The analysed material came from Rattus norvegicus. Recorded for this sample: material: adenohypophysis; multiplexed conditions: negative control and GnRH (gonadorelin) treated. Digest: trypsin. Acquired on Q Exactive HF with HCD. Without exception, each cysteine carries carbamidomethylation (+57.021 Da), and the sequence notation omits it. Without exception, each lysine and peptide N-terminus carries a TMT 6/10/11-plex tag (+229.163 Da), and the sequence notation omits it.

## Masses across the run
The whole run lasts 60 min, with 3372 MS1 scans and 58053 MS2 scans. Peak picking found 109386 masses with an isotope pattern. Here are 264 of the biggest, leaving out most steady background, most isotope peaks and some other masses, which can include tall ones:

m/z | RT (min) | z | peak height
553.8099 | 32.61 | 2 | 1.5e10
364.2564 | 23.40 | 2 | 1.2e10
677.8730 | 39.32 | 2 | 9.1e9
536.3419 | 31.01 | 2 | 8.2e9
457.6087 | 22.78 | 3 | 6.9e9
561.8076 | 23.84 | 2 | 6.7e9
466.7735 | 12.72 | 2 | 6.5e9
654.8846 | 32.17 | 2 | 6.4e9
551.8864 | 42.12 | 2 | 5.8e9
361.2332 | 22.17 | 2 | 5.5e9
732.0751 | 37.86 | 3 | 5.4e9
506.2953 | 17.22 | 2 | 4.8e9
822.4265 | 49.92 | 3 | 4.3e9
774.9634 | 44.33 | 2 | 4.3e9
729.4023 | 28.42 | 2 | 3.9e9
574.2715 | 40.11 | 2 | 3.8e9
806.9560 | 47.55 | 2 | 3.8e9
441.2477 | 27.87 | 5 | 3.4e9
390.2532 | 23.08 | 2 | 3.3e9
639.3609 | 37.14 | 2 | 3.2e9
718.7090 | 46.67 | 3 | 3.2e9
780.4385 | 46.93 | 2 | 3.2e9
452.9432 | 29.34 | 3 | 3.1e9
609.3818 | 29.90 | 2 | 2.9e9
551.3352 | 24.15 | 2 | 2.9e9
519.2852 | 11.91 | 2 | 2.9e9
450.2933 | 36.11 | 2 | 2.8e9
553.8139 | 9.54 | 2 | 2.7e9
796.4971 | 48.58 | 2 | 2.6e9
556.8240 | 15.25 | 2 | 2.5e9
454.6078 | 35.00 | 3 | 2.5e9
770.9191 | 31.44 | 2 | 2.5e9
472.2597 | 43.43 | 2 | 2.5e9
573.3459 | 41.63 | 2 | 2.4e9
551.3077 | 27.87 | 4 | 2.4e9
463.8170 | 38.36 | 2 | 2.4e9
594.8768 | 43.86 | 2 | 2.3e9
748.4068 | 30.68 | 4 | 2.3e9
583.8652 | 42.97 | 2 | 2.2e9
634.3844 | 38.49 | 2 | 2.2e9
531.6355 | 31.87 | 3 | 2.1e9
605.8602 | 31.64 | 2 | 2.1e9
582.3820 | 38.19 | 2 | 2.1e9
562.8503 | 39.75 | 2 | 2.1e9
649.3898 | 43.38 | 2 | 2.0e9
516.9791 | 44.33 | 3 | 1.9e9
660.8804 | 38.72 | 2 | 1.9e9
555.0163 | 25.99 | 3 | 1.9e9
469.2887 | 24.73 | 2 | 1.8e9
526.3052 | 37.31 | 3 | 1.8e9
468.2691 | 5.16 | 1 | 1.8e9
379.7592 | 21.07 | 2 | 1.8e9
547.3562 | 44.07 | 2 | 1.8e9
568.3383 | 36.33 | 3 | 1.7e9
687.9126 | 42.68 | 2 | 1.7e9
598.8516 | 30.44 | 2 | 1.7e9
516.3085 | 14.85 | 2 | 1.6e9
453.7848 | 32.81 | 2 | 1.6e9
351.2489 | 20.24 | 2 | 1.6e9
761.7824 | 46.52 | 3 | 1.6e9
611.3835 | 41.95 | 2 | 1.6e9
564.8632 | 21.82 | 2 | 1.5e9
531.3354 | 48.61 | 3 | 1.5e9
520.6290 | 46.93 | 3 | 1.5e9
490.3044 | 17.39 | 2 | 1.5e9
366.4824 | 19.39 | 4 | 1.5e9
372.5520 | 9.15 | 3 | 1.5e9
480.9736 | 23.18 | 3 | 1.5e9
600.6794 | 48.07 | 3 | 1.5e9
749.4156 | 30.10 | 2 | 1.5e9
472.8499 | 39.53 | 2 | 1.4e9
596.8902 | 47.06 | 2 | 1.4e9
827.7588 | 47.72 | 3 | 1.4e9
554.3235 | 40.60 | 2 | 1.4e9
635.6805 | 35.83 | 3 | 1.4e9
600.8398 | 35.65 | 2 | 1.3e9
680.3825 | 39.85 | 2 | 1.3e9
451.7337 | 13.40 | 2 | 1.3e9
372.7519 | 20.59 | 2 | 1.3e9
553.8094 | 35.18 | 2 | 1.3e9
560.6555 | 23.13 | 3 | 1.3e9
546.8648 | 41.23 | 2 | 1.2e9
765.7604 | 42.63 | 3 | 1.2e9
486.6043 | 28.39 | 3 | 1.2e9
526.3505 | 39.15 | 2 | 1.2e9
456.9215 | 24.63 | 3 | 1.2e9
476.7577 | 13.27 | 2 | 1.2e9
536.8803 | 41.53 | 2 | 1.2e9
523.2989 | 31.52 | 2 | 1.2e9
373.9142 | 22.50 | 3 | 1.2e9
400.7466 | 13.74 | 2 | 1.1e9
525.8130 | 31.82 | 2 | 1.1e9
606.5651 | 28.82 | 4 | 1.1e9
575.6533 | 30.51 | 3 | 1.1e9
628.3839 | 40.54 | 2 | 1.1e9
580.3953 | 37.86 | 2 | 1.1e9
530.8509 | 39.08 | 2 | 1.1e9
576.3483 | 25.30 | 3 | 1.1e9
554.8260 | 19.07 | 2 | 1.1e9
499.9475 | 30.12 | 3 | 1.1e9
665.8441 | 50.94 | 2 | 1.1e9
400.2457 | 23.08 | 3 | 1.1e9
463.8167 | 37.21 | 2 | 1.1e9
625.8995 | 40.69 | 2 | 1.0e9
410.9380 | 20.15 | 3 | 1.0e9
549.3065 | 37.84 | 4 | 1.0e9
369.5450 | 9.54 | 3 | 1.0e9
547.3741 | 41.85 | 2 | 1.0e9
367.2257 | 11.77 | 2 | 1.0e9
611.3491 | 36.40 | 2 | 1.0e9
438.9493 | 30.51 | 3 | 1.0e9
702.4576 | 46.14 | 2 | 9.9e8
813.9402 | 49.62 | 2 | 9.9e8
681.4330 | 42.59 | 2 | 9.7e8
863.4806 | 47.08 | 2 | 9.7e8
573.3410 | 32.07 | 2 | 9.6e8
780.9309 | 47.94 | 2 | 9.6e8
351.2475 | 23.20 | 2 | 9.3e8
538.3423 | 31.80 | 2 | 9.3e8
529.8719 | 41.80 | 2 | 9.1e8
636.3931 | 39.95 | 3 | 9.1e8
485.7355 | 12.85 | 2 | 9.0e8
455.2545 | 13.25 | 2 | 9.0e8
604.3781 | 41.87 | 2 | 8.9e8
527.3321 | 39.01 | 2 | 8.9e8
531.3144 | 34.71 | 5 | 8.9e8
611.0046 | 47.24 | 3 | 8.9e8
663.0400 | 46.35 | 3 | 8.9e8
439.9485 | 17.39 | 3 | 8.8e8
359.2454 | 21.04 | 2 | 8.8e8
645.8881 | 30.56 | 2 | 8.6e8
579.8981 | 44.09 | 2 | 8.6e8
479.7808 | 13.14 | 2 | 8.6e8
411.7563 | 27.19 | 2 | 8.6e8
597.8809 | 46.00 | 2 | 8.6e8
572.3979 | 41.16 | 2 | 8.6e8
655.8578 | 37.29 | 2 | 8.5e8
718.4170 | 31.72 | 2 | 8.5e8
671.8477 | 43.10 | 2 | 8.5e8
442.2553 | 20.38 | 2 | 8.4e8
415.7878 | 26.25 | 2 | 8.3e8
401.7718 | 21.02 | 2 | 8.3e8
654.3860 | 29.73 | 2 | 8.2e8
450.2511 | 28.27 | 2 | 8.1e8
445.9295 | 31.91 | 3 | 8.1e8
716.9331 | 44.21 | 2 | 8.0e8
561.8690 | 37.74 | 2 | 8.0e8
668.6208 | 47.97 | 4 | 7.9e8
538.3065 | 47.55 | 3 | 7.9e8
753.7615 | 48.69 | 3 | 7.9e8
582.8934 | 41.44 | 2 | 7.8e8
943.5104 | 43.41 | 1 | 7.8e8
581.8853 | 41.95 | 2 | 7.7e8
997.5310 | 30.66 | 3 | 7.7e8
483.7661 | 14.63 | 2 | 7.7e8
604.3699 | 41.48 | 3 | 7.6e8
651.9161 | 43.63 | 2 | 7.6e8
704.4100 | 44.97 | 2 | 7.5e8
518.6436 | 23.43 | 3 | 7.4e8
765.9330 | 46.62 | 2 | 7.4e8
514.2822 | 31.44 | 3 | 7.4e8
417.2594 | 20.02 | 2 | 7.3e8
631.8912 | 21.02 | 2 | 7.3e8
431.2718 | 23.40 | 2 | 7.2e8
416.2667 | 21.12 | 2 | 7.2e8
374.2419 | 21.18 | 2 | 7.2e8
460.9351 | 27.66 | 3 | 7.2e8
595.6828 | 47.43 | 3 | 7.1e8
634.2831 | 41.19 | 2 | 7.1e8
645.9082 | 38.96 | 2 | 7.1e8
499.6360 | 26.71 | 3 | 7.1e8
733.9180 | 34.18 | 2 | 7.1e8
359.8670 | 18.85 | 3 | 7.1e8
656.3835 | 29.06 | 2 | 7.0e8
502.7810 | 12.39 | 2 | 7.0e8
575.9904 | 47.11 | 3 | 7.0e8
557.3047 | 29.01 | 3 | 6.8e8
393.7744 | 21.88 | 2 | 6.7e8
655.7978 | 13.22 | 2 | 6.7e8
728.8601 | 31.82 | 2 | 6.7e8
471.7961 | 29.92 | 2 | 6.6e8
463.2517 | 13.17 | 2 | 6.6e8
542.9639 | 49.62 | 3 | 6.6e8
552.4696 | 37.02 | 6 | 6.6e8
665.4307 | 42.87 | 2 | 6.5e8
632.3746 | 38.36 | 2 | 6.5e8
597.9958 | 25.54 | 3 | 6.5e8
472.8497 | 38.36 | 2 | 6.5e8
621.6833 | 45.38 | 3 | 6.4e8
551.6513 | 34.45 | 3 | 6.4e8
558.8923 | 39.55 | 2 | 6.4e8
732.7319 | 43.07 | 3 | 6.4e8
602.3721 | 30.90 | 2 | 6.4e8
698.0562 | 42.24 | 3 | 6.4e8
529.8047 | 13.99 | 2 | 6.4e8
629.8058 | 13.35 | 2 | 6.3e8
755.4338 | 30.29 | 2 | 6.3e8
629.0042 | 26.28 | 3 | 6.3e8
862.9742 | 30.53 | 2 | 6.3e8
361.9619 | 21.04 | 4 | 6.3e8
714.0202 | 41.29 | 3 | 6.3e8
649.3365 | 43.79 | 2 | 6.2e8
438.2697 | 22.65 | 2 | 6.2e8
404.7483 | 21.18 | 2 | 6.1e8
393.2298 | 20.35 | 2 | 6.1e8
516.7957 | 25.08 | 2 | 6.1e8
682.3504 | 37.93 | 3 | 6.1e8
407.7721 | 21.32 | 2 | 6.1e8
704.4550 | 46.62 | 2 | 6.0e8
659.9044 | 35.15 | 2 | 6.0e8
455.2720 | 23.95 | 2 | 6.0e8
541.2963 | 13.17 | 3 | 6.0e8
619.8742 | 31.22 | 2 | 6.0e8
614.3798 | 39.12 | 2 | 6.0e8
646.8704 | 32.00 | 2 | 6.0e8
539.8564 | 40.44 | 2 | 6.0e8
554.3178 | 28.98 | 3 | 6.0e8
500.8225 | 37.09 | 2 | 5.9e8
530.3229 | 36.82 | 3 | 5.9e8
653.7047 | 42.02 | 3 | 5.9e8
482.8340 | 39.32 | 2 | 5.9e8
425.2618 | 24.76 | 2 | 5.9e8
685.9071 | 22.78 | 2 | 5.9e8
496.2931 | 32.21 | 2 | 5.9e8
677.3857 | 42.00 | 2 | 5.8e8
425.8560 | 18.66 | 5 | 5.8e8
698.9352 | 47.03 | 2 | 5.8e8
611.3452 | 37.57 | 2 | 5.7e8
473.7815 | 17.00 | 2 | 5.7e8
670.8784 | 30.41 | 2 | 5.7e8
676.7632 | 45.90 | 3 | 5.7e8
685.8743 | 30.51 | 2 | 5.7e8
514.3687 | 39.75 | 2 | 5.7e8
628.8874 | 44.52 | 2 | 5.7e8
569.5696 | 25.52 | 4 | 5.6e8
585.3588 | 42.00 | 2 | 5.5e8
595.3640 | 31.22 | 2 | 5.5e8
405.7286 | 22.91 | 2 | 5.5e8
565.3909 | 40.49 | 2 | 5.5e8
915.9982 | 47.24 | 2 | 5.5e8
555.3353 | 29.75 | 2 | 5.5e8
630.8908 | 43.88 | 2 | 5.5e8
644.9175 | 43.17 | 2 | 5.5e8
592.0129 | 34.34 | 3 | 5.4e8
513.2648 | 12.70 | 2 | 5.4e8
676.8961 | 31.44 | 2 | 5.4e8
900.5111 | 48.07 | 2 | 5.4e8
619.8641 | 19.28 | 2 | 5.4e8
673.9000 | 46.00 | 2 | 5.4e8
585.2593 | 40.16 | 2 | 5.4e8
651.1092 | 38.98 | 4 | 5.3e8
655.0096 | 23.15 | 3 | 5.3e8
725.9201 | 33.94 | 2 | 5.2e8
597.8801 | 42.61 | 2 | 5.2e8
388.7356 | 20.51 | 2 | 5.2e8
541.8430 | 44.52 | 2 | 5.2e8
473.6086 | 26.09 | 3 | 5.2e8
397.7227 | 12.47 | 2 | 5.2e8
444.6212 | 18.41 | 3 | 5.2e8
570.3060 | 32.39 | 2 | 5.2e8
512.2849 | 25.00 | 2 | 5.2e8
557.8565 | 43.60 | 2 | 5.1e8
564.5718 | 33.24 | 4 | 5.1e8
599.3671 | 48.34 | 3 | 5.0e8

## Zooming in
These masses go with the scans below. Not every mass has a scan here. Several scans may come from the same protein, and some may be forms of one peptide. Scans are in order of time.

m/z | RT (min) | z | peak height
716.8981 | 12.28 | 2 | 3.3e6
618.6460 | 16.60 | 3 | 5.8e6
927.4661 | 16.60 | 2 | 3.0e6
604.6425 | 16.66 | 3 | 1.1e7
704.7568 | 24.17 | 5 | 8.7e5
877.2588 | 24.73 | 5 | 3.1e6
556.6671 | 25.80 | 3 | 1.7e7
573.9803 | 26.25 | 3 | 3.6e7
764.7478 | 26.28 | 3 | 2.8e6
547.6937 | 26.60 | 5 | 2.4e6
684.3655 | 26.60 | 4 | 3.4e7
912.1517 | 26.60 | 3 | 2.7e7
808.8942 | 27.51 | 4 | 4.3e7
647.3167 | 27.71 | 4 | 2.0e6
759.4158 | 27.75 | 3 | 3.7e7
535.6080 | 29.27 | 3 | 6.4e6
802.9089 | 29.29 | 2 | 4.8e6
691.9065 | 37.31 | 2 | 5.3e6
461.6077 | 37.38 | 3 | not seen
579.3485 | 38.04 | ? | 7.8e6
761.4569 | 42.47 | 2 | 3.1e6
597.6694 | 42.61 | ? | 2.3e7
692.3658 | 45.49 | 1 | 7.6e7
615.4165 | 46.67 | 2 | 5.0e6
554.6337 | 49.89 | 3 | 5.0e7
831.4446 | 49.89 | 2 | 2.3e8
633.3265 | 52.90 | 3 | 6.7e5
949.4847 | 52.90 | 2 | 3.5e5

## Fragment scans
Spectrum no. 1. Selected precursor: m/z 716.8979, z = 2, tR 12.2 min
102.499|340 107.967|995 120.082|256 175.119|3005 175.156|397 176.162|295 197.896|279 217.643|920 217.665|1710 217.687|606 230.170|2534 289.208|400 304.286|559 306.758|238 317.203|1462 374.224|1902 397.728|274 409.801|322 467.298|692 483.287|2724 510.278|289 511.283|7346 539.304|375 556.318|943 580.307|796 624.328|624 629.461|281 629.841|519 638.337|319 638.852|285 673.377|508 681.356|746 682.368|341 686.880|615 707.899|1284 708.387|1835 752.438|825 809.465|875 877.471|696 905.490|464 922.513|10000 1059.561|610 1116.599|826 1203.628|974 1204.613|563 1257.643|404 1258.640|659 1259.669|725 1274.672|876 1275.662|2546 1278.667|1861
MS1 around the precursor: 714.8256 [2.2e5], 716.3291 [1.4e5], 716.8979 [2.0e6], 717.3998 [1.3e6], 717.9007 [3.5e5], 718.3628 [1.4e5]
Sequence: SGHP(ox)GPVGPAGVR
P(correct): 90%
Peak annotations: y1 at 175.119, y6 at 556.318, y8 at 752.438, y9 at 809.465, y10 at 922.513, y11 at 1059.561, y12 at 1116.599, b1 at 317.203, b2 at 374.224, b3 at 511.283, b4 at 624.328, b5 at 681.356, b7 at 877.471, b11^2 at 580.307, b12^2 at 629.841, y10-17 at 905.490, a1 at 289.208, a3 at 483.287, parent-18^2 at 707.899, parent-17^2 at 708.387, tag ion at 230.170

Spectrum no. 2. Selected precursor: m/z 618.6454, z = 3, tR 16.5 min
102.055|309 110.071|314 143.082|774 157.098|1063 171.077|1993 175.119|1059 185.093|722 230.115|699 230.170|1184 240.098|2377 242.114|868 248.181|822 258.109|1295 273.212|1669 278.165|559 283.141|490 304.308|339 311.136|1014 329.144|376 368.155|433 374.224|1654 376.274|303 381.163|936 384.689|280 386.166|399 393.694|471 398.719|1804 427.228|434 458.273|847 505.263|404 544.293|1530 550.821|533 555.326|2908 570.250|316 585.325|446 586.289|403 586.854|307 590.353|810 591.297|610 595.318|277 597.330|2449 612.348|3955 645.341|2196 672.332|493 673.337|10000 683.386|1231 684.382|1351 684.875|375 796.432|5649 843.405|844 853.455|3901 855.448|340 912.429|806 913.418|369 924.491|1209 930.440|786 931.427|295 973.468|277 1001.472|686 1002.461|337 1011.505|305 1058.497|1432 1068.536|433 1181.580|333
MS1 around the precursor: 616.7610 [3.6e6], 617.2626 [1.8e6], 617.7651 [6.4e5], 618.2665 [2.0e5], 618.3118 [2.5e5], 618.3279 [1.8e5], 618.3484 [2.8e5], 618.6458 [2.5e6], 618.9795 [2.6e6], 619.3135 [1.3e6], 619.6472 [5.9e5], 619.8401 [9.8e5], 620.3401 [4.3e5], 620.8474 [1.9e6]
Sequence: GSP(ox)GEP(ox)GSAGP(ox)AGPP(ox)GLR
P(correct): 75%
Peak annotations: y1 at 175.119, y4 at 458.273, y5 at 555.326, y5^2 at 278.165, y6 at 612.348, y7 at 683.386, y8 at 796.432, y8^2 at 398.719, y9 at 853.455, y9^2 at 427.228, y10 at 924.491, y12 at 1068.536, y13^2 at 591.297, b2 at 374.224, b4 at 544.293, b5 at 673.337, b7 at 843.405, b8 at 930.440, b9 at 1001.472, b10 at 1058.497, y6-17 at 595.318, b8-18 at 912.429, a5 at 645.341, int(P(ox)G-28) at 143.082, int(P(ox)A-28) at 157.098, int(P(ox)G) at 171.077, int(P(ox)A) at 185.093, int(SP(ox)G-18) at 240.098, int(AGP(ox)) at 242.114, int(SP(ox)G) at 258.109, int(P(ox)GSA) at 329.144, int(P(ox)GSAG) at 386.166, immonium E at 102.055, tag ion at 230.170

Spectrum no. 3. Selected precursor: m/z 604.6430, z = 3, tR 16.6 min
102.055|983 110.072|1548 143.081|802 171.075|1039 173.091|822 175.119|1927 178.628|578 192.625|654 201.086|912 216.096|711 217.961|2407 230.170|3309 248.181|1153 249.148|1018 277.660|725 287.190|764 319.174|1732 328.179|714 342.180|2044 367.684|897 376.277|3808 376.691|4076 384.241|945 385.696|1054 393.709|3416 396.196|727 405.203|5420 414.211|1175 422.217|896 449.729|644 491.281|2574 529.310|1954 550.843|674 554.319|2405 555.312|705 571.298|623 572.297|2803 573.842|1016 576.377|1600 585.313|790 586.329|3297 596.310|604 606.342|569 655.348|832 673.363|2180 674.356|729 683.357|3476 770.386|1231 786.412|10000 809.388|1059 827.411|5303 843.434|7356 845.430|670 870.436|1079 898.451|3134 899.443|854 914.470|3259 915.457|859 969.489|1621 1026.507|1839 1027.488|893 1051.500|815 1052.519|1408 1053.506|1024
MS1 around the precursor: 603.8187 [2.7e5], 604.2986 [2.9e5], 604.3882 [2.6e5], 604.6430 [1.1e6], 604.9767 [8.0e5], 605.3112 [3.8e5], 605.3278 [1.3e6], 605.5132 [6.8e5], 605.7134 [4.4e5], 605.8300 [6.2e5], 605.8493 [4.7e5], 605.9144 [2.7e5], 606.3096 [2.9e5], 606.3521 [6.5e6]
Sequence: GPP(ox)GESGAAGP(ox)SGPIGSR
P(correct): 75%
Peak annotations: y1 at 175.119, y3 at 319.174, y5 at 529.310, y6 at 586.329, y7 at 673.363, y8 at 786.412, y8^2 at 393.709, y9 at 843.434, y9^2 at 422.217, y10 at 914.470, b1 at 287.190, b2 at 384.241, b4 at 554.319, b5 at 683.357, b6 at 770.386, b7 at 827.411, b8 at 898.451, b9 at 969.489, b10 at 1026.507, y7-18 at 655.348, y7-18^2 at 328.179, int(AA) at 143.081, int(P(ox)G) at 171.075, int(P(ox)S-28) at 173.091, int(P(ox)S) at 201.086, int(SGA) at 216.096, immonium E at 102.055, tag ion at 230.170

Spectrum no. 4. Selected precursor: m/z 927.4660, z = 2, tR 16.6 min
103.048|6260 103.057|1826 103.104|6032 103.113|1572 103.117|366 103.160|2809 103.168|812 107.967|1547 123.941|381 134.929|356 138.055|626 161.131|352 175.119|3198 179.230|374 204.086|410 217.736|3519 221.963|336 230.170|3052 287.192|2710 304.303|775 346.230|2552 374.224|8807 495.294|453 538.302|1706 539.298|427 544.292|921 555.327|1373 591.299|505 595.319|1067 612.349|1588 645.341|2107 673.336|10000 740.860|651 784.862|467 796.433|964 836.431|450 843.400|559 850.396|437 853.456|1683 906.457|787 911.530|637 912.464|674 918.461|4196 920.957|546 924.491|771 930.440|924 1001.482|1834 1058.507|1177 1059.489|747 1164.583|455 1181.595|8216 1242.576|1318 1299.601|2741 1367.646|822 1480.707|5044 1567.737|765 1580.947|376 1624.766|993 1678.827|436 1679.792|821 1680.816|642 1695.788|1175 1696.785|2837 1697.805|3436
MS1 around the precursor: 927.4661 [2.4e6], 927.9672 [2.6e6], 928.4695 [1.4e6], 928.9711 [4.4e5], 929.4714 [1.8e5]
Sequence: GSP(ox)GEP(ox)GSAGP(ox)AGPP(ox)GLR
P(correct): 70%
Peak annotations: y1 at 175.119, y5 at 555.327, y6 at 612.349, y8 at 796.433, y9 at 853.456, y10 at 924.491, y13 at 1181.595, y13^2 at 591.299, y15 at 1367.646, y16 at 1480.707, y16^2 at 740.860, y17 at 1567.737, b1 at 287.192, b2 at 374.224, b4 at 544.292, b5 at 673.336, b7 at 843.400, b8 at 930.440, b9 at 1001.482, b10 at 1058.507, b12 at 1242.576, b13 at 1299.601, b17 at 1679.792, y5-17 at 538.302, y6-17 at 595.319, y9-17 at 836.431, a2 at 346.230, a5 at 645.341, parent-18^2 at 918.461, tag ion at 230.170

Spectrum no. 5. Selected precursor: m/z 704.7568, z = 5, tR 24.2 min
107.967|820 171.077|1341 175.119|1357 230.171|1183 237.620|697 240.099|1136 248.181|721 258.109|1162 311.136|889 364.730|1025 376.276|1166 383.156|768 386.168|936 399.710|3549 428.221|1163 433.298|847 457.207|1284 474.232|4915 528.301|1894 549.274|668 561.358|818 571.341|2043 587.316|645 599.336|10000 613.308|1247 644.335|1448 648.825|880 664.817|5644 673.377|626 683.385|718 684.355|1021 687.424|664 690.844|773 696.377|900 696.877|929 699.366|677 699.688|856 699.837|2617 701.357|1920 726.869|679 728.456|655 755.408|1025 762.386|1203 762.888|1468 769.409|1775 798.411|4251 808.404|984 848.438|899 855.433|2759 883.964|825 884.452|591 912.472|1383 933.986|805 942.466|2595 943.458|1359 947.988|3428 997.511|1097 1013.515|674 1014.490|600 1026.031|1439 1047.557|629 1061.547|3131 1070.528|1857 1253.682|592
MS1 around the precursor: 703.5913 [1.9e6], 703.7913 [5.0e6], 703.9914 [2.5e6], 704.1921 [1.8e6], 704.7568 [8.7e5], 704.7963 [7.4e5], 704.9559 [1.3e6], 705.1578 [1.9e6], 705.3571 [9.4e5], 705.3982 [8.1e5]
Sequence: GPSGAP(ox)GPDGNKGEAGAVGAP(ox)GSAGASGPGGLP(ox)GER
P(correct): 70%
Peak annotations: y1 at 175.119, y4 at 474.232, y4^2 at 237.620, y5 at 587.316, y6 at 644.335, y7 at 701.357, y8 at 798.411, y8^2 at 399.710, y9 at 855.433, y9^2 at 428.221, y10 at 942.466, y11 at 1013.515, y12 at 1070.528, y16^2 at 699.837, b4 at 528.301, b5 at 599.336, b7 at 769.409, b12^2 at 755.408, b14^2 at 848.438, b15^2 at 883.964, b16^2 at 912.472, b17^2 at 947.988, b19^2 at 1026.031, b20^2 at 1061.547, y4-17 at 457.207, a5 at 571.341, int(P(ox)G) at 171.077, int(GEA-18) at 240.099, int(GEA) at 258.109, int(P(ox)GPD) at 383.156, int(P(ox)GSAG) at 386.168, tag ion at 230.171

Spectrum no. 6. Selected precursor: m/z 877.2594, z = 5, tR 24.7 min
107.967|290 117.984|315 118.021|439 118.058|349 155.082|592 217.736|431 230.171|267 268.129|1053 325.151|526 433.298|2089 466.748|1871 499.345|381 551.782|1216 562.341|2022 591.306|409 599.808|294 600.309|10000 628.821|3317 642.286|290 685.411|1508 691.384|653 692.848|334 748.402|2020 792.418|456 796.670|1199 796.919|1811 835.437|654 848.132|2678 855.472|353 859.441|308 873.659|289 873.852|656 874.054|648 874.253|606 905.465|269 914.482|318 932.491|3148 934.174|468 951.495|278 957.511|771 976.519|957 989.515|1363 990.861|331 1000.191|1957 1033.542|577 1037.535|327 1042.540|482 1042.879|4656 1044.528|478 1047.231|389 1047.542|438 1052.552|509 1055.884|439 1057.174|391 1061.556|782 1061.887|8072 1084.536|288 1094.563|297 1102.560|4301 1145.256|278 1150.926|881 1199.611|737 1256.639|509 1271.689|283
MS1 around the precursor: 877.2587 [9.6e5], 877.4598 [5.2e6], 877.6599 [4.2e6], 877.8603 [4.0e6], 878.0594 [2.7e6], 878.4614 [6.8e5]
Sequence: GLVGEP(ox)GP(ox)AGSKGETGNKGEP(ox)GSAGAQGPP(ox)GPSGEEGK
P(correct): 40%
Peak annotations: y2 at 433.298, y3 at 562.341, y4 at 691.384, y5 at 748.402, y6 at 835.437, y7 at 932.491, y7^2 at 466.748, y8 at 989.515, y9 at 1102.560, y9^2 at 551.782, y10 at 1199.611, y10^2 at 600.309, y11 at 1256.639, y11^2 at 628.821, y12^2 at 692.848, b3 at 499.345, b5 at 685.411, b7 at 855.472, b20^2 at 1271.689, b20^3 at 848.132, b24^3 at 957.511, b25^3 at 976.519, b26^3 at 1000.191, b27^3 at 1042.879, b28^3 at 1061.887, b31^3 at 1150.926, y9-18 at 1084.536, y10-18^2 at 591.306, parent-18^5 at 873.659, parent-17^5 at 873.852, int(GP) at 155.082, int(GPP(ox)) at 268.129, int(GPP(ox)G) at 325.151, tag ion at 230.171, parent-17^5 M+1 at 874.054, parent-17^5 M+2 at 874.253

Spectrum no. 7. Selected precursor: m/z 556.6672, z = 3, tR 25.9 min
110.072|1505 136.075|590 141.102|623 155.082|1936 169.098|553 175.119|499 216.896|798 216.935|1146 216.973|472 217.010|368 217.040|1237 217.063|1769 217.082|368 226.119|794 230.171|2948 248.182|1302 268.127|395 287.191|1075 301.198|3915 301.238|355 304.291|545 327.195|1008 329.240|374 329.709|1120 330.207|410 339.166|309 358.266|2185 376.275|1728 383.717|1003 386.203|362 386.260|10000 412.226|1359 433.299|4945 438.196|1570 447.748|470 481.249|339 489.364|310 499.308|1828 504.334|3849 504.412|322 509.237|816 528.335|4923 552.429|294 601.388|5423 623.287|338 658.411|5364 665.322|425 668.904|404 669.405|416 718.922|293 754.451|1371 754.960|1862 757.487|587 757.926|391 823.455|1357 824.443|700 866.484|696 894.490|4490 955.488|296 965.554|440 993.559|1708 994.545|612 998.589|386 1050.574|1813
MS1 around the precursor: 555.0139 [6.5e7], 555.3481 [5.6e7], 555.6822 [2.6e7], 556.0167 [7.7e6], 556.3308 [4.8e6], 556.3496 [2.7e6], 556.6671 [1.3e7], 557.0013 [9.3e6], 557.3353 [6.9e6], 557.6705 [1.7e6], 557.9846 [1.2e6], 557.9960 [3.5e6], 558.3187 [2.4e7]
Sequence: GLPGSPGNVGPAGK selected as M+2
P(correct): 98%
Peak annotations: y1 at 376.275, y2 at 433.299, y3 at 504.334, y4 at 601.388, y4^2 at 301.198, y5 at 658.411, y5^2 at 329.709, y6 at 757.487, b1 at 287.191, y1-18 at 358.266, int(GPA) at 226.119, int(PGSP) at 339.166, tag ion at 230.171

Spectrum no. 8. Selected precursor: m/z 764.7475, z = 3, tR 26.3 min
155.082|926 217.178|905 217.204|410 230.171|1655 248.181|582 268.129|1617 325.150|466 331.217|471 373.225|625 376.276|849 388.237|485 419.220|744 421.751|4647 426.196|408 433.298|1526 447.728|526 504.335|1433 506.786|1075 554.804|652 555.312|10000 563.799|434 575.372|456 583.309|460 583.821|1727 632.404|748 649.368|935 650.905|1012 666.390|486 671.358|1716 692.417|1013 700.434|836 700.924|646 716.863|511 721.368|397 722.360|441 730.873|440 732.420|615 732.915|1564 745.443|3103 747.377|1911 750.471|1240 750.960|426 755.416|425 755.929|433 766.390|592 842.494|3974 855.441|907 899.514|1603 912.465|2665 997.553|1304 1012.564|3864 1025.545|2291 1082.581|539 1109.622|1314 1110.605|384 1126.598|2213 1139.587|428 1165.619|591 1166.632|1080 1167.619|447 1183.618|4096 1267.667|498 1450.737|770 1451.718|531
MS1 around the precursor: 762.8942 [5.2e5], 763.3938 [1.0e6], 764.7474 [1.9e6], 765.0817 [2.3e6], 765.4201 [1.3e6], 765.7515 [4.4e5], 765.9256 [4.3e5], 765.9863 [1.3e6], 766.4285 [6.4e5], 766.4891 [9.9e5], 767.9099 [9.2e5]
Sequence: TGP(ox)P(ox)GPSGITGPP(ox)GPP(ox)GAAGK
P(correct): 70%
Peak annotations: y1 at 376.276, y2 at 433.298, y3 at 504.335, y4 at 575.372, y6 at 745.443, y6^2 at 373.225, y7 at 842.494, y7^2 at 421.751, y8 at 899.514, y9 at 1012.564, y9^2 at 506.786, y10 at 1109.622, y10^2 at 555.312, y11 at 1166.632, y11^2 at 583.821, b1 at 331.217, b2 at 388.237, b5 at 671.358, b7 at 855.441, b8 at 912.465, b9 at 1025.545, b10 at 1126.598, b11 at 1183.618, b14 at 1450.737, b11-18 at 1165.619, a9 at 997.553, int(GP) at 155.082, int(P(ox)GP) at 268.129, int(GPP(ox)G) at 325.150, tag ion at 230.171

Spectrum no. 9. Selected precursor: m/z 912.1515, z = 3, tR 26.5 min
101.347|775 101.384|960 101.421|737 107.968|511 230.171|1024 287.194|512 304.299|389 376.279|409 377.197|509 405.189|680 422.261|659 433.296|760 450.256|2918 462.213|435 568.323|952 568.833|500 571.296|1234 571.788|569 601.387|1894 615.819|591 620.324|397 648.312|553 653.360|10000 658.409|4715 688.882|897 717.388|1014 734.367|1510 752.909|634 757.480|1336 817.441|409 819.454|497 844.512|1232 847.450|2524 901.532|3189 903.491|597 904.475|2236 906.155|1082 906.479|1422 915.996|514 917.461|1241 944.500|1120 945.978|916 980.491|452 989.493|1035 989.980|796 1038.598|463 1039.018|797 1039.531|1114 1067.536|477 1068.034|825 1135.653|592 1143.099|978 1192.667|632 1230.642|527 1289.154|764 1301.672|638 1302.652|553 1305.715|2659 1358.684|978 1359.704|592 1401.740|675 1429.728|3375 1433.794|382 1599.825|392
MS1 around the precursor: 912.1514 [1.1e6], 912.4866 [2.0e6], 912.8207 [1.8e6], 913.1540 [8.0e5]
Sequence: GYP(ox)GNIGPTGAAGAP(ox)GPHGSVGPAGK
P(correct): 70%
Peak annotations: y1 at 376.279, y2 at 433.296, y4 at 601.387, y5 at 658.409, y6 at 757.480, y7 at 844.512, y8 at 901.532, y9 at 1038.598, y10 at 1135.653, y10^2 at 568.323, y11 at 1192.667, y12 at 1305.715, y12^2 at 653.360, y13^2 at 688.882, y14 at 1433.794, y14^2 at 717.388, y15^2 at 752.909, y19^2 at 915.996, y20^2 at 944.500, y24^2 at 1143.099, b1 at 287.194, b2 at 450.256, b4 at 620.324, b5 at 734.367, b6 at 847.450, b7 at 904.475, b11 at 1230.642, b12 at 1301.672, b13 at 1358.684, b14 at 1429.728, b16 at 1599.825, b18^2 at 917.461, b19^2 at 945.978, b20^2 at 989.493, b21^2 at 1039.018, b22^2 at 1067.536, y13-17 at 1359.704, b20-18^2 at 980.491, a2 at 422.261, a6 at 819.454, a14 at 1401.740, parent-18^3 at 906.155, parent-17^3 at 906.479, int(P(ox)GPH) at 405.189, int(P(ox)GPHG) at 462.213, tag ion at 230.171, b22^2 M+1 at 1068.034

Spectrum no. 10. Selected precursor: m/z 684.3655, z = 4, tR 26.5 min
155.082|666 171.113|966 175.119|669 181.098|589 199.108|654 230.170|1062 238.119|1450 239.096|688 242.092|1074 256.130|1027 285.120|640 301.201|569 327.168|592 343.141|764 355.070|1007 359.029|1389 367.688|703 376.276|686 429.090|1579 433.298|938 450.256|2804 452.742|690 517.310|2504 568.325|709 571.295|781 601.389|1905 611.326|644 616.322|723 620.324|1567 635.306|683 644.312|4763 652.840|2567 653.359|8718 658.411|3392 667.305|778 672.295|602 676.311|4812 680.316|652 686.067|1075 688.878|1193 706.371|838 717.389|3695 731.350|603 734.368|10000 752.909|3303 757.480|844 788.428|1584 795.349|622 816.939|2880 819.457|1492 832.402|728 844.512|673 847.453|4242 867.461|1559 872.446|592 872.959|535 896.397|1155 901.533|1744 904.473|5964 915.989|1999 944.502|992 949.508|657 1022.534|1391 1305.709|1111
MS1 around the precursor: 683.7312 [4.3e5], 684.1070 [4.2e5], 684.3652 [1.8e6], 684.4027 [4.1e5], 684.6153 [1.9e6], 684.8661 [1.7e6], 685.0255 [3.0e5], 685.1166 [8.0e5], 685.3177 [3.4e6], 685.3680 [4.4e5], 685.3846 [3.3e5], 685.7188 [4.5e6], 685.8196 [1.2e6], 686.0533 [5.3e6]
Sequence: GYP(ox)GNIGPTGAAGAP(ox)GPHGSVGPAGK
P(correct): 70%
Peak annotations: y1 at 376.276, y2 at 433.298, y4 at 601.389, y4^2 at 301.201, y5 at 658.411, y6 at 757.480, y7 at 844.512, y8 at 901.533, y10^2 at 568.325, y12 at 1305.709, y12^2 at 653.359, y13^2 at 688.878, y14^2 at 717.389, y15^2 at 752.909, y16^2 at 788.428, y17^2 at 816.939, y18^2 at 867.461, y19^2 at 915.989, y20^2 at 944.502, b2 at 450.256, b4 at 620.324, b5 at 734.368, b6 at 847.453, b7 at 904.473, a5 at 706.371, a6 at 819.457, int(GP) at 155.082, int(IG) at 171.113, int(PT-18) at 181.098, int(PT) at 199.108, int(GPT-18) at 238.119, int(GPT) at 256.130, int(P(ox)GN) at 285.120, int(PTGA) at 327.168, tag ion at 230.170

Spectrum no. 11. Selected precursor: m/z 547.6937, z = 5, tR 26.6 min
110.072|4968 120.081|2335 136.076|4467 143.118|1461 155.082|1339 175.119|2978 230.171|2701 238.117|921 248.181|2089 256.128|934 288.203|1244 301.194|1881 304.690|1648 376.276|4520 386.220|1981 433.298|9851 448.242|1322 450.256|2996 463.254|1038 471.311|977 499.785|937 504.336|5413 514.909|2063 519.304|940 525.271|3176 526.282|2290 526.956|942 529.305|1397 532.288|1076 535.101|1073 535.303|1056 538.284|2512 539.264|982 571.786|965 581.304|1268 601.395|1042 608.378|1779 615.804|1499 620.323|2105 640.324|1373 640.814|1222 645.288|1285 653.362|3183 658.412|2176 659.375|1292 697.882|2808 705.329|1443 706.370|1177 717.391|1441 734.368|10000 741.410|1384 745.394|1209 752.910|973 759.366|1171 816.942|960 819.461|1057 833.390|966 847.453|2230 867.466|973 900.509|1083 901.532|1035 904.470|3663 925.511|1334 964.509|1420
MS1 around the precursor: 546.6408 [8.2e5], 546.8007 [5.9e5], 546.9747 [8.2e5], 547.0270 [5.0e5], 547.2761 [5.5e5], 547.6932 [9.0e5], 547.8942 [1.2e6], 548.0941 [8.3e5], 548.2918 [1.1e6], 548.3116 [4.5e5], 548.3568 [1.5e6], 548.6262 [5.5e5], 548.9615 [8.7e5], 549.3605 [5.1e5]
Sequence: GYP(ox)GNIGPTGAAGAP(ox)GPHGSVGPAGK
P(correct): 70%
Peak annotations: y1 at 376.276, y2 at 433.298, y3 at 504.336, y4 at 601.395, y4^2 at 301.194, y5 at 658.412, y8 at 901.532, y12^2 at 653.362, y14^2 at 717.391, y15^2 at 752.910, y17^2 at 816.942, y18^2 at 867.466, b2 at 450.256, b4 at 620.323, b5 at 734.368, b6 at 847.453, b7 at 904.470, a3 at 535.303, a5 at 706.370, a6 at 819.461, int(GP) at 155.082, int(GPT-18) at 238.117, int(GPT) at 256.128, immonium H at 110.072, immonium Y at 136.076, tag ion at 230.171

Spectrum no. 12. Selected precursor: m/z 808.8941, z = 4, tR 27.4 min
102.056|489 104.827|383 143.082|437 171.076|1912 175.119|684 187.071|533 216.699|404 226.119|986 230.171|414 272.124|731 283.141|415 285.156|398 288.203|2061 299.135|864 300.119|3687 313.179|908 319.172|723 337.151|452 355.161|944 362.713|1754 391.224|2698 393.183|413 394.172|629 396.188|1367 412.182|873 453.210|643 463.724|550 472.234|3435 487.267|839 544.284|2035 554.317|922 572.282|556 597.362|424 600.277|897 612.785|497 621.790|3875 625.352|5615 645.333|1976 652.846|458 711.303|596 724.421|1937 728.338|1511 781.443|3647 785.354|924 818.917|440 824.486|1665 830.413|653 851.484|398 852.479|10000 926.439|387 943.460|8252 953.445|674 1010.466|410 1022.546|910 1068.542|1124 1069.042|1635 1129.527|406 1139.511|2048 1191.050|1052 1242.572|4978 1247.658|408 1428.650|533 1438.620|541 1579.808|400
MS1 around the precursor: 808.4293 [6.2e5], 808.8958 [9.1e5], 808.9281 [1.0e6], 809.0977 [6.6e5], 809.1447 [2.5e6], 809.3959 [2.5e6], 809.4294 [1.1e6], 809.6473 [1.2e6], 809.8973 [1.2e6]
Sequence: GPP(ox)GAVGAP(ox)GPQGFQGPAGEP(ox)GEP(ox)GQTGPAGSR
P(correct): 70%
Peak annotations: y1 at 175.119, y3 at 319.172, y5 at 487.267, y6 at 544.284, y7 at 645.333, y9 at 830.413, y10 at 943.460, y10^2 at 472.234, y12 at 1129.527, y13 at 1242.572, y13^2 at 621.790, y15 at 1428.650, y25^2 at 1191.050, b4 at 554.317, b5 at 625.352, b6 at 724.421, b7 at 781.443, b8 at 852.479, b10 at 1022.546, b12 at 1247.658, b15 at 1579.808, y10-17 at 926.439, y10-17^2 at 463.724, y13-18^2 at 612.785, a8 at 824.486, int(P(ox)G-28) at 143.082, int(P(ox)G) at 171.076, int(GE) at 187.071, int(PQ) at 226.119, int(GPQ) at 283.141, int(GAVG) at 285.156, int(P(ox)GQ) at 299.135, int(GEP(ox)) at 300.119, int(PAGE) at 355.161, int(P(ox)GPQ) at 396.188, int(P(ox)GPQG) at 453.210, int(P(ox)GPQGF) at 600.277, immonium E at 102.056, tag ion at 230.171

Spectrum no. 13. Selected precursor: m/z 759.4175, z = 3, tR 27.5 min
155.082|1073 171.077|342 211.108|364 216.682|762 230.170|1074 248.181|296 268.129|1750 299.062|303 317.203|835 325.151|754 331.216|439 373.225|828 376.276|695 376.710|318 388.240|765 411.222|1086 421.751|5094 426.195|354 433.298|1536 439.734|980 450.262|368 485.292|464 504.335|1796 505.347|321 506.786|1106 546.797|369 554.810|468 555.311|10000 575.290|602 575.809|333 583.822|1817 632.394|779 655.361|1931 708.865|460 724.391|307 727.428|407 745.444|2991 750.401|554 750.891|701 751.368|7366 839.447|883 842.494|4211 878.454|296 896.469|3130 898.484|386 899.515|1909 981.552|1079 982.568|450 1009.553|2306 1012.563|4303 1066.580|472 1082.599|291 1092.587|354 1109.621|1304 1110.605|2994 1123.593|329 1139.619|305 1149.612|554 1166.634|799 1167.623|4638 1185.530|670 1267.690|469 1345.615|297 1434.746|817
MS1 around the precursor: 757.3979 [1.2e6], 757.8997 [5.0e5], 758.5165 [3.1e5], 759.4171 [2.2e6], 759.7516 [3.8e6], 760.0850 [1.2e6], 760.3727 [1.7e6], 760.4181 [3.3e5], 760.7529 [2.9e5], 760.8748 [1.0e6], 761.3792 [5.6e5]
Sequence: TGPP(ox)GPSGITGPP(ox)GPP(ox)GAAGK
P(correct): 75%
Peak annotations: y1 at 376.276, y2 at 433.298, y3 at 504.335, y5 at 632.394, y6 at 745.444, y6^2 at 373.225, y7 at 842.494, y7^2 at 421.751, y8 at 899.515, y8^2 at 450.262, y9 at 1012.563, y9^2 at 506.786, y10 at 1109.621, y10^2 at 555.311, y11 at 1166.634, y11^2 at 583.822, y12 at 1267.690, b1 at 331.216, b2 at 388.240, b3 at 485.292, b5 at 655.361, b7 at 839.447, b8 at 896.469, b9 at 1009.553, b10 at 1110.605, b11 at 1167.623, b14 at 1434.746, y10-17^2 at 546.797, b8-18 at 878.454, b10-18 at 1092.587, b11-18 at 1149.612, a9 at 981.552, a10 at 1082.599, int(GP) at 155.082, int(P(ox)G) at 171.077, int(PP(ox)) at 211.108, int(GPP(ox)) at 268.129, int(GPP(ox)G) at 325.151, tag ion at 230.170

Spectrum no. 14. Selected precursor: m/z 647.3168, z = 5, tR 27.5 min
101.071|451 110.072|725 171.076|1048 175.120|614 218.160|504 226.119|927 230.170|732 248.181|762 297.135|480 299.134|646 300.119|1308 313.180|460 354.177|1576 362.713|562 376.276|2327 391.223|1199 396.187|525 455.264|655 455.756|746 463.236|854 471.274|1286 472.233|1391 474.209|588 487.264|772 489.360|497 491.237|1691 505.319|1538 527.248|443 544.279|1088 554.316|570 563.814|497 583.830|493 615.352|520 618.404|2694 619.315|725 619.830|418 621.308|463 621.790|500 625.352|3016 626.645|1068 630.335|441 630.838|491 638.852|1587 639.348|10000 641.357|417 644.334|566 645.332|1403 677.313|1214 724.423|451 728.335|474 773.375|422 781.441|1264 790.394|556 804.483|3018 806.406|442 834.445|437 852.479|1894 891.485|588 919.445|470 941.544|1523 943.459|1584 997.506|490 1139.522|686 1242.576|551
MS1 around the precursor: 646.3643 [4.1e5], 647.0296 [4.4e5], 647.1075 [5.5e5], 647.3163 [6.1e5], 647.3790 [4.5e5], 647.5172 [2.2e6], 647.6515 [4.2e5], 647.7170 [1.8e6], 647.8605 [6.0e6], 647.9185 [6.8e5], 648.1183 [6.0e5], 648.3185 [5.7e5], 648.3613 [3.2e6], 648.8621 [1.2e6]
Sequence: GPP(ox)GAVGAP(ox)GPQGFQGPAGEP(ox)GEP(ox)GQTGPAGSR
P(correct): 35%
Peak annotations: y1 at 175.120, y5 at 487.264, y6 at 544.279, y7 at 645.332, y10 at 943.459, y10^2 at 472.233, y13 at 1242.576, y13^2 at 621.790, b4 at 554.316, b5 at 625.352, b6 at 724.423, b7 at 781.441, b8 at 852.479, y14-18^2 at 677.313, int(GPA) at 226.119, int(P(ox)GQ) at 299.134, int(GEP(ox)) at 300.119, int(QGPA) at 354.177, int(P(ox)GPQ) at 396.187, immonium Q at 101.071, tag ion at 230.170

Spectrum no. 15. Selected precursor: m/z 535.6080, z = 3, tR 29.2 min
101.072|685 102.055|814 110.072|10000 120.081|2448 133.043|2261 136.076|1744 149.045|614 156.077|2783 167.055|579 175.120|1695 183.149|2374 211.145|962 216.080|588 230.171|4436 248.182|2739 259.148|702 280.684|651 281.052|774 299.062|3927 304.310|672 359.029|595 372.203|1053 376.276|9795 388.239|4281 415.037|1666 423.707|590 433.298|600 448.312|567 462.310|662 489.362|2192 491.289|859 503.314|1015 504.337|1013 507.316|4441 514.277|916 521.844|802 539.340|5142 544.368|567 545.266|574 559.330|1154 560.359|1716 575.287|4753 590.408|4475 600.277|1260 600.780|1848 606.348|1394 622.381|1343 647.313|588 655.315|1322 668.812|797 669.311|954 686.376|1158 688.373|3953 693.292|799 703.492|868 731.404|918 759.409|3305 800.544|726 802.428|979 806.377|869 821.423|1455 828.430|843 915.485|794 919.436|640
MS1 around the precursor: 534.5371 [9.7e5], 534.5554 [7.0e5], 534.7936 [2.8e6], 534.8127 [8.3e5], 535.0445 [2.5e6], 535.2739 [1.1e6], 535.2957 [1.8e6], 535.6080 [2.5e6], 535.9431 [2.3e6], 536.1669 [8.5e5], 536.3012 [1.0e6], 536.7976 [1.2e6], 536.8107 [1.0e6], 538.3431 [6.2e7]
Sequence: TEDLACM(ox)YK
P(correct): 99%
Peak annotations: y1 at 376.276, y2 at 539.340, y3 at 686.376, y4^2 at 423.707, b3 at 575.287, b4 at 688.373, b5 at 759.409, b6 at 919.436, y3-64 at 622.381, parent-64^3 at 514.277, immonium E at 102.055, immonium C(cam) at 133.043, immonium Y at 136.076, tag ion at 230.171

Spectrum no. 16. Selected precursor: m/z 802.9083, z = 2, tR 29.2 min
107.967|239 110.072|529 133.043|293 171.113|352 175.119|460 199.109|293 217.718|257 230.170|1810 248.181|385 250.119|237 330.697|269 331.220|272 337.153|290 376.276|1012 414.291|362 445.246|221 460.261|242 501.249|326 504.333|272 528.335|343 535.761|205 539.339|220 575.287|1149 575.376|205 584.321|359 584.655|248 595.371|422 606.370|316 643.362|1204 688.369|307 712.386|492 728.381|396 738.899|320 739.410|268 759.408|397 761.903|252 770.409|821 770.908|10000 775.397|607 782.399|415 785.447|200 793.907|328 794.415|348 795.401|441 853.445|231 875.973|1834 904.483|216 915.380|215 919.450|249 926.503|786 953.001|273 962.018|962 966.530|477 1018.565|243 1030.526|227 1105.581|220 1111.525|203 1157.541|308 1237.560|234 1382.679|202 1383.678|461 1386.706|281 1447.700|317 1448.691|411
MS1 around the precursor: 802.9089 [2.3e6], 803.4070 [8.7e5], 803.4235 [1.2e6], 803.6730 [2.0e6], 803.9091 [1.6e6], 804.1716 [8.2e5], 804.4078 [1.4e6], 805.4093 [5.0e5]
The same neutral mass as scan 15, at another charge and at about the same time. The peaks in common include scan 15's b3, b4, b5, y1 and y2.
Sequence: TEDLACM(ox)YK
P(correct): 90%
Peak annotations: y1 at 376.276, y2 at 539.339, y6 at 1030.526, b1 at 331.220, b2 at 460.261, b3 at 575.287, b4 at 688.369, b5 at 759.408, y5-64 at 853.445, y6-64 at 966.530, parent-64^2 at 770.908, parent-18^2 at 793.907, immonium C(cam) at 133.043, tag ion at 230.170, parent-18^2 M+1 at 794.415

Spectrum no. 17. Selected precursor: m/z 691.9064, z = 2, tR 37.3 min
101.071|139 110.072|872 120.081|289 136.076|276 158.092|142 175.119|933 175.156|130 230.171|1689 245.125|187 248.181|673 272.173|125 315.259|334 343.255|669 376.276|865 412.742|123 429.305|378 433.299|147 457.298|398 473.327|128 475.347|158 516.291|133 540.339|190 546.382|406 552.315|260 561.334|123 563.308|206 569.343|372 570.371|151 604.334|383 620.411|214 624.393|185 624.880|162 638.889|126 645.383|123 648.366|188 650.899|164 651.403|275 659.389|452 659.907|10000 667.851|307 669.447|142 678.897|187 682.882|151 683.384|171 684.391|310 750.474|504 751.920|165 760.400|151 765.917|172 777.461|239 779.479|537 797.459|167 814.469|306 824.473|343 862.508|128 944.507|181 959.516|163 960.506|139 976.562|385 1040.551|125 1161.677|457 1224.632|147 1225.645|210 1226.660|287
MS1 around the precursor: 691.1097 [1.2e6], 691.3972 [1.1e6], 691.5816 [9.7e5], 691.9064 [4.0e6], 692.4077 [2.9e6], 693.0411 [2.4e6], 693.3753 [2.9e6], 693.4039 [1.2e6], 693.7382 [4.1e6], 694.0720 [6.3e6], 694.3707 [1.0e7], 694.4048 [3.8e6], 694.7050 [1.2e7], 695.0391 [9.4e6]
Sequence: LNM(ox)PLPPISR
P(correct): 99%
Peak annotations: y1 at 175.119, y5 at 569.343, y7 at 779.479, y9 at 1040.551, b1 at 343.255, b2 at 457.298, b3 at 604.334, b5 at 814.469, y1-17 at 158.092, y2-17 at 245.125, y5-17 at 552.315, y9-64 at 976.562, b3-64 at 540.339, b5-64 at 750.474, a1 at 315.259, a2 at 429.305, parent-64^2 at 659.907, tag ion at 230.171

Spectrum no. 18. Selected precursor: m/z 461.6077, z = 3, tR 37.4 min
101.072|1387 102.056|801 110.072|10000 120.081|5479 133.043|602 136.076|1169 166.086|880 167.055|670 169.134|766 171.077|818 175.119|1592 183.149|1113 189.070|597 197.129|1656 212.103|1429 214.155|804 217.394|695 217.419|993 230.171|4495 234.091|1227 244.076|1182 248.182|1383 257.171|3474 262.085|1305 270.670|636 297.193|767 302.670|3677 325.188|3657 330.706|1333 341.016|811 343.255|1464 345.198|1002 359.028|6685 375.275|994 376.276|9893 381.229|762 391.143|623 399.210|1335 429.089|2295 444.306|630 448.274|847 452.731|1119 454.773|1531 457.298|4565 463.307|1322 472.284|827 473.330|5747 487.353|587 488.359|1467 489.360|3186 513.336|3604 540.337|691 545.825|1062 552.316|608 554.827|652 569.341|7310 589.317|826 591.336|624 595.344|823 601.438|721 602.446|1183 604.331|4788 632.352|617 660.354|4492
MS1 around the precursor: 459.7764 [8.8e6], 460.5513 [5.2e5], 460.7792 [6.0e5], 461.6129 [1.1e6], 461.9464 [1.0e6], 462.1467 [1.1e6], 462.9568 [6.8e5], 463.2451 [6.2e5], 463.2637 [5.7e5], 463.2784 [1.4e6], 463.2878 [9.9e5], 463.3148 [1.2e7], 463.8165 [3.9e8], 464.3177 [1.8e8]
The same neutral mass as scan 17, at another charge and at about the same time. The peaks in common include scan 17's b1, b2, b3, y1 and y5.
Sequence: LNM(ox)PLPPISR
P(correct): 98%
Peak annotations: y1 at 175.119, y4 at 472.284, y5 at 569.341, b1 at 343.255, b2 at 457.298, b3 at 604.331, y5-17 at 552.316, b3-64 at 540.337, tag ion at 230.171

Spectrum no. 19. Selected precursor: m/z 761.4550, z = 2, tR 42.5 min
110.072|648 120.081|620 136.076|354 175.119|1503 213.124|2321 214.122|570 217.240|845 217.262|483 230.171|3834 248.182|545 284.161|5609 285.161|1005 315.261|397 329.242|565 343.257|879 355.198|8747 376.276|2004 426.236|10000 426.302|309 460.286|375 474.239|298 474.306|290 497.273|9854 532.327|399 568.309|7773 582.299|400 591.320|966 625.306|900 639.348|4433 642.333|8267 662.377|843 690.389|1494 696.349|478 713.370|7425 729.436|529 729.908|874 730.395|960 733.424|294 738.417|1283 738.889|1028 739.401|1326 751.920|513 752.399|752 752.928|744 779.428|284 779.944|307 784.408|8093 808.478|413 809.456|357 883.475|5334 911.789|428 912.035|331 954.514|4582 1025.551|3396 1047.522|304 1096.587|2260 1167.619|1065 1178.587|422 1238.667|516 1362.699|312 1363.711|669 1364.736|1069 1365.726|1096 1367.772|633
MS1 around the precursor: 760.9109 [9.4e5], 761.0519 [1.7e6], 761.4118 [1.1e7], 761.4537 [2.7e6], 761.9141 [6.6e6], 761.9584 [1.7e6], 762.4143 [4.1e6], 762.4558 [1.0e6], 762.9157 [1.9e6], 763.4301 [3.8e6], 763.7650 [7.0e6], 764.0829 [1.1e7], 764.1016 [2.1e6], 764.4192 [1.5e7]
Sequence: EAVSFALAQK
P(correct): 45%
Also possible: VNIRARNHVGR selected as M+1 (prob. 15%)
Another sequence also explains some of the peaks.
Peak annotations for the leading candidate: y1 at 376.276, parent-17^2 at 752.928, immonium F at 120.081, tag ion at 230.171

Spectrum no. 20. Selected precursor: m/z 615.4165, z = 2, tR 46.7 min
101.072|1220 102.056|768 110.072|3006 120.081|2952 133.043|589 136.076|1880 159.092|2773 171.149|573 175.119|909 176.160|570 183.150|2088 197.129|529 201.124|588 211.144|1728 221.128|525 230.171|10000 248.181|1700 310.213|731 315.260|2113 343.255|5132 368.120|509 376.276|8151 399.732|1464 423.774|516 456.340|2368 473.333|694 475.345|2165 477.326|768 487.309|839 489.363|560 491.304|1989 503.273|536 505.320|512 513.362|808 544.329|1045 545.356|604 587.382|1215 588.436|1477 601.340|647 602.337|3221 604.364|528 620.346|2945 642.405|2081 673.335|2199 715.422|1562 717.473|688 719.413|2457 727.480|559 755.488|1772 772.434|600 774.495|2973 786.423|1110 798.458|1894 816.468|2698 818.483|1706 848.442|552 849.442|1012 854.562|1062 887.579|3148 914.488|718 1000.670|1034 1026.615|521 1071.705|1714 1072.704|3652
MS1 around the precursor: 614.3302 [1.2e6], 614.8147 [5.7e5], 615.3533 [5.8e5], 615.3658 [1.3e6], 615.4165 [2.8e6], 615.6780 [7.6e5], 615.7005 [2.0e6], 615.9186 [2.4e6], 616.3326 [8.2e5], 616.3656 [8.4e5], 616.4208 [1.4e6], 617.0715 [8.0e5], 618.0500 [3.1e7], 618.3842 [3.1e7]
Sequence: LLGEIVK
P(correct): 90%
Also possible: ILGELVK (prob. 5%)
I/L variants: identical fragment masses.
Peak annotations for the leading candidate: y1 at 376.276, y2 at 475.345, y3 at 588.436, y4 at 717.473, y5 at 774.495, y6 at 887.579, b1 at 343.255, b2 at 456.340, b3 at 513.362, b4 at 642.405, b5 at 755.488, b6 at 854.562, a1 at 315.260, immonium E at 102.056, tag ion at 230.171

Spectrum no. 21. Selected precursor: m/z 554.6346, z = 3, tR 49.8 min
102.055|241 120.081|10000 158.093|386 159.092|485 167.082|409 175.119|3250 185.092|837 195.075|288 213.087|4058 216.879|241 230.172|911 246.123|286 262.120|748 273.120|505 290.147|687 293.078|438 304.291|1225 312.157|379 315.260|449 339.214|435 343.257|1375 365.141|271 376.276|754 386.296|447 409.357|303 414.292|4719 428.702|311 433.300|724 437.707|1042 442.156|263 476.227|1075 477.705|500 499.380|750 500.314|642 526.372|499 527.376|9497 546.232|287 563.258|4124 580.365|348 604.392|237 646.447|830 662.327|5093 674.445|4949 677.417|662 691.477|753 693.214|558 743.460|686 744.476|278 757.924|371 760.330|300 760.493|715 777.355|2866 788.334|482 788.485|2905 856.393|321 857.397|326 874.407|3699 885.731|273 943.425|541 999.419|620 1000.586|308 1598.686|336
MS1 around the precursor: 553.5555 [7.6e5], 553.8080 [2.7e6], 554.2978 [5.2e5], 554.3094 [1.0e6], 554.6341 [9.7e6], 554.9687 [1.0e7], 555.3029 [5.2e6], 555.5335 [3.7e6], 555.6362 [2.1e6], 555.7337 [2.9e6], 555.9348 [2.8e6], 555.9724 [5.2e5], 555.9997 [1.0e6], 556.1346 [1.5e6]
Sequence: LALFNPDVSWDR
P(correct): 99%
Peak annotations: y1 at 175.119, y2 at 290.147, y3 at 476.227, y4 at 563.258, y5 at 662.327, y6 at 777.355, y7 at 874.407, y7^2 at 437.707, b1 at 343.257, b2 at 414.292, b3 at 527.376, b4 at 674.445, b5 at 788.485, y1-17 at 158.093, y2-17 at 273.120, y4-17 at 546.232, y6-17 at 760.330, y7-18 at 856.393, y7-18^2 at 428.702, a1 at 315.260, a2 at 386.296, a3 at 499.380, a4 at 646.447, a5 at 760.493, int(PD-28) at 185.092, int(PD) at 213.087, int(FN) at 262.120, int(PDV) at 312.157, immonium F at 120.081, immonium W at 159.092, tag ion at 230.172, y7-18 M+1 at 857.397

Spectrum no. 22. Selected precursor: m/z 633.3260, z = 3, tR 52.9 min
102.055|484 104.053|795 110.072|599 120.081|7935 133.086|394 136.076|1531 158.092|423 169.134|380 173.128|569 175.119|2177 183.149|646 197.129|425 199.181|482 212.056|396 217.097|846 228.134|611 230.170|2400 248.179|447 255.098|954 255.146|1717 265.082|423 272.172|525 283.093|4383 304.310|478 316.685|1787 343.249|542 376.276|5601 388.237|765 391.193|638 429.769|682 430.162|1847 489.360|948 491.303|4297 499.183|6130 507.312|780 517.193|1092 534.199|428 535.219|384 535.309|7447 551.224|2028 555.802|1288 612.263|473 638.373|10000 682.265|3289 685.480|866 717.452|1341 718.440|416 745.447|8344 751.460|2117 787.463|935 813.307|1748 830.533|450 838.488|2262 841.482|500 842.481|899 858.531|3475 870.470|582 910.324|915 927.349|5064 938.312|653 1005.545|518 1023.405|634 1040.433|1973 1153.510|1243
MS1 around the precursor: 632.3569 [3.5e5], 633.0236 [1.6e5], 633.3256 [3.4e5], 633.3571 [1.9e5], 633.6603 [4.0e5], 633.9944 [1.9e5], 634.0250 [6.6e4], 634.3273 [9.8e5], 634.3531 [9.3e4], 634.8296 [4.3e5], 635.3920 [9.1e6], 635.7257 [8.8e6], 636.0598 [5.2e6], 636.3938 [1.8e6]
Sequence: ASFPILLNMMCSER
P(correct): 99%
Peak annotations: y1 at 175.119, y3 at 391.193, y4 at 551.224, y5 at 682.265, y6 at 813.307, y7 at 927.349, y8 at 1040.433, y9 at 1153.510, b2 at 388.237, b3 at 535.309, b5 at 745.447, b6 at 858.531, y1-17 at 158.092, y4-17 at 534.199, y7-17 at 910.324, y8-17 at 1023.405, a3 at 507.312, a5 at 717.452, a6 at 830.533, int(LN) at 228.134, immonium E at 102.055, immonium M at 104.053, immonium F at 120.081, tag ion at 230.170

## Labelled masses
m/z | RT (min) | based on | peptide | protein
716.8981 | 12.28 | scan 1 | SGHP(ox)GPVGPAGVR | Col1a2
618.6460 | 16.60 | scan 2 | GSP(ox)GEP(ox)GSAGP(ox)AGPP(ox)GLR (uncertain) | Col1a2, if the peptide is right
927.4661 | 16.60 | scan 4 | GSP(ox)GEP(ox)GSAGP(ox)AGPP(ox)GLR (uncertain) | Col1a2, if the peptide is right
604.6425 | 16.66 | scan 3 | GPP(ox)GESGAAGP(ox)SGPIGSR (uncertain) | a variant or close relative of Col1a2, if the peptide is right
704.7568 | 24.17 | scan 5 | GPSGAP(ox)GPDGNKGEAGAVGAP(ox)GSAGASGPGGLP(ox)GER (uncertain) | Col1a2, if the peptide is right
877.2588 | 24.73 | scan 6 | GLVGEP(ox)GP(ox)AGSKGETGNKGEP(ox)GSAGAQGPP(ox)GPSGEEGK (only a guess) | Col1a2, if the peptide is right
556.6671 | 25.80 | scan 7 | GLPGSPGNVGPAGK selected as M+2 | Col1a2
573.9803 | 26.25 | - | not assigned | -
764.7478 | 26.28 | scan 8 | TGP(ox)P(ox)GPSGITGPP(ox)GPP(ox)GAAGK (uncertain) | Col1a2, if the peptide is right
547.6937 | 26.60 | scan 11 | GYP(ox)GNIGPTGAAGAP(ox)GPHGSVGPAGK (uncertain) | Col1a2, if the peptide is right
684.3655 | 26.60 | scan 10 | GYP(ox)GNIGPTGAAGAP(ox)GPHGSVGPAGK (uncertain) | Col1a2, if the peptide is right
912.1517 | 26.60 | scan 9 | GYP(ox)GNIGPTGAAGAP(ox)GPHGSVGPAGK (uncertain) | Col1a2, if the peptide is right
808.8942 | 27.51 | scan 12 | GPP(ox)GAVGAP(ox)GPQGFQGPAGEP(ox)GEP(ox)GQTGPAGSR (uncertain) | Col1a2, if the peptide is right
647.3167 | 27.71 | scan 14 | GPP(ox)GAVGAP(ox)GPQGFQGPAGEP(ox)GEP(ox)GQTGPAGSR (only a guess) | Col1a2, if the peptide is right
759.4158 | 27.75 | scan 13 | TGPP(ox)GPSGITGPP(ox)GPP(ox)GAAGK (uncertain) | Col1a2, if the peptide is right
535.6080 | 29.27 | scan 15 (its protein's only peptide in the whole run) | TEDLACM(ox)YK | Cul3 (rests on one peptide)
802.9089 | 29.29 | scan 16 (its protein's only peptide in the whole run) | TEDLACM(ox)YK | Cul3 (rests on one peptide)
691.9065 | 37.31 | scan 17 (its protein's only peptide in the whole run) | LNM(ox)PLPPISR | Alg10b (rests on one peptide)
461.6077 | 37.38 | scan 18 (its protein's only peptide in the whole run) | LNM(ox)PLPPISR | Alg10b (rests on one peptide)
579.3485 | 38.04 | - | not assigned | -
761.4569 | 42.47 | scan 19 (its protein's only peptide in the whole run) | EAVSFALAQK (only a guess) | Ighmbp2, if the peptide is right (rests on one peptide)
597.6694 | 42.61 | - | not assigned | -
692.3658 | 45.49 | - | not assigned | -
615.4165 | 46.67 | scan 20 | LLGEIVK | Itpr2
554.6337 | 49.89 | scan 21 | LALFNPDVSWDR | Ndufa4
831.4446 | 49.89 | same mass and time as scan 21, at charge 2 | LALFNPDVSWDR | Ndufa4
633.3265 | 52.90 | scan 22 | ASFPILLNMMCSER | Itpr2
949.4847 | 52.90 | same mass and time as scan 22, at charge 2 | ASFPILLNMMCSER | Itpr2

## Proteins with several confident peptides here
- Scans 1 and 7: 2 peptides of Collagen alpha-2(I) chain (Col1a2, P02466). These scans cover residues 457-470 and 1074-1086 of its 1372 residues. Scans 2, 3, 4, 5, 6, 8, 9, 10, 11, 12, 13 and 14 may belong here too.
- Scans 20 and 22: 2 peptides of Inositol 1,4,5-trisphosphate-gated calcium channel ITPR2 (Itpr2, P29995). These scans cover residues 110-116 and 1350-1363 of its 2701 residues.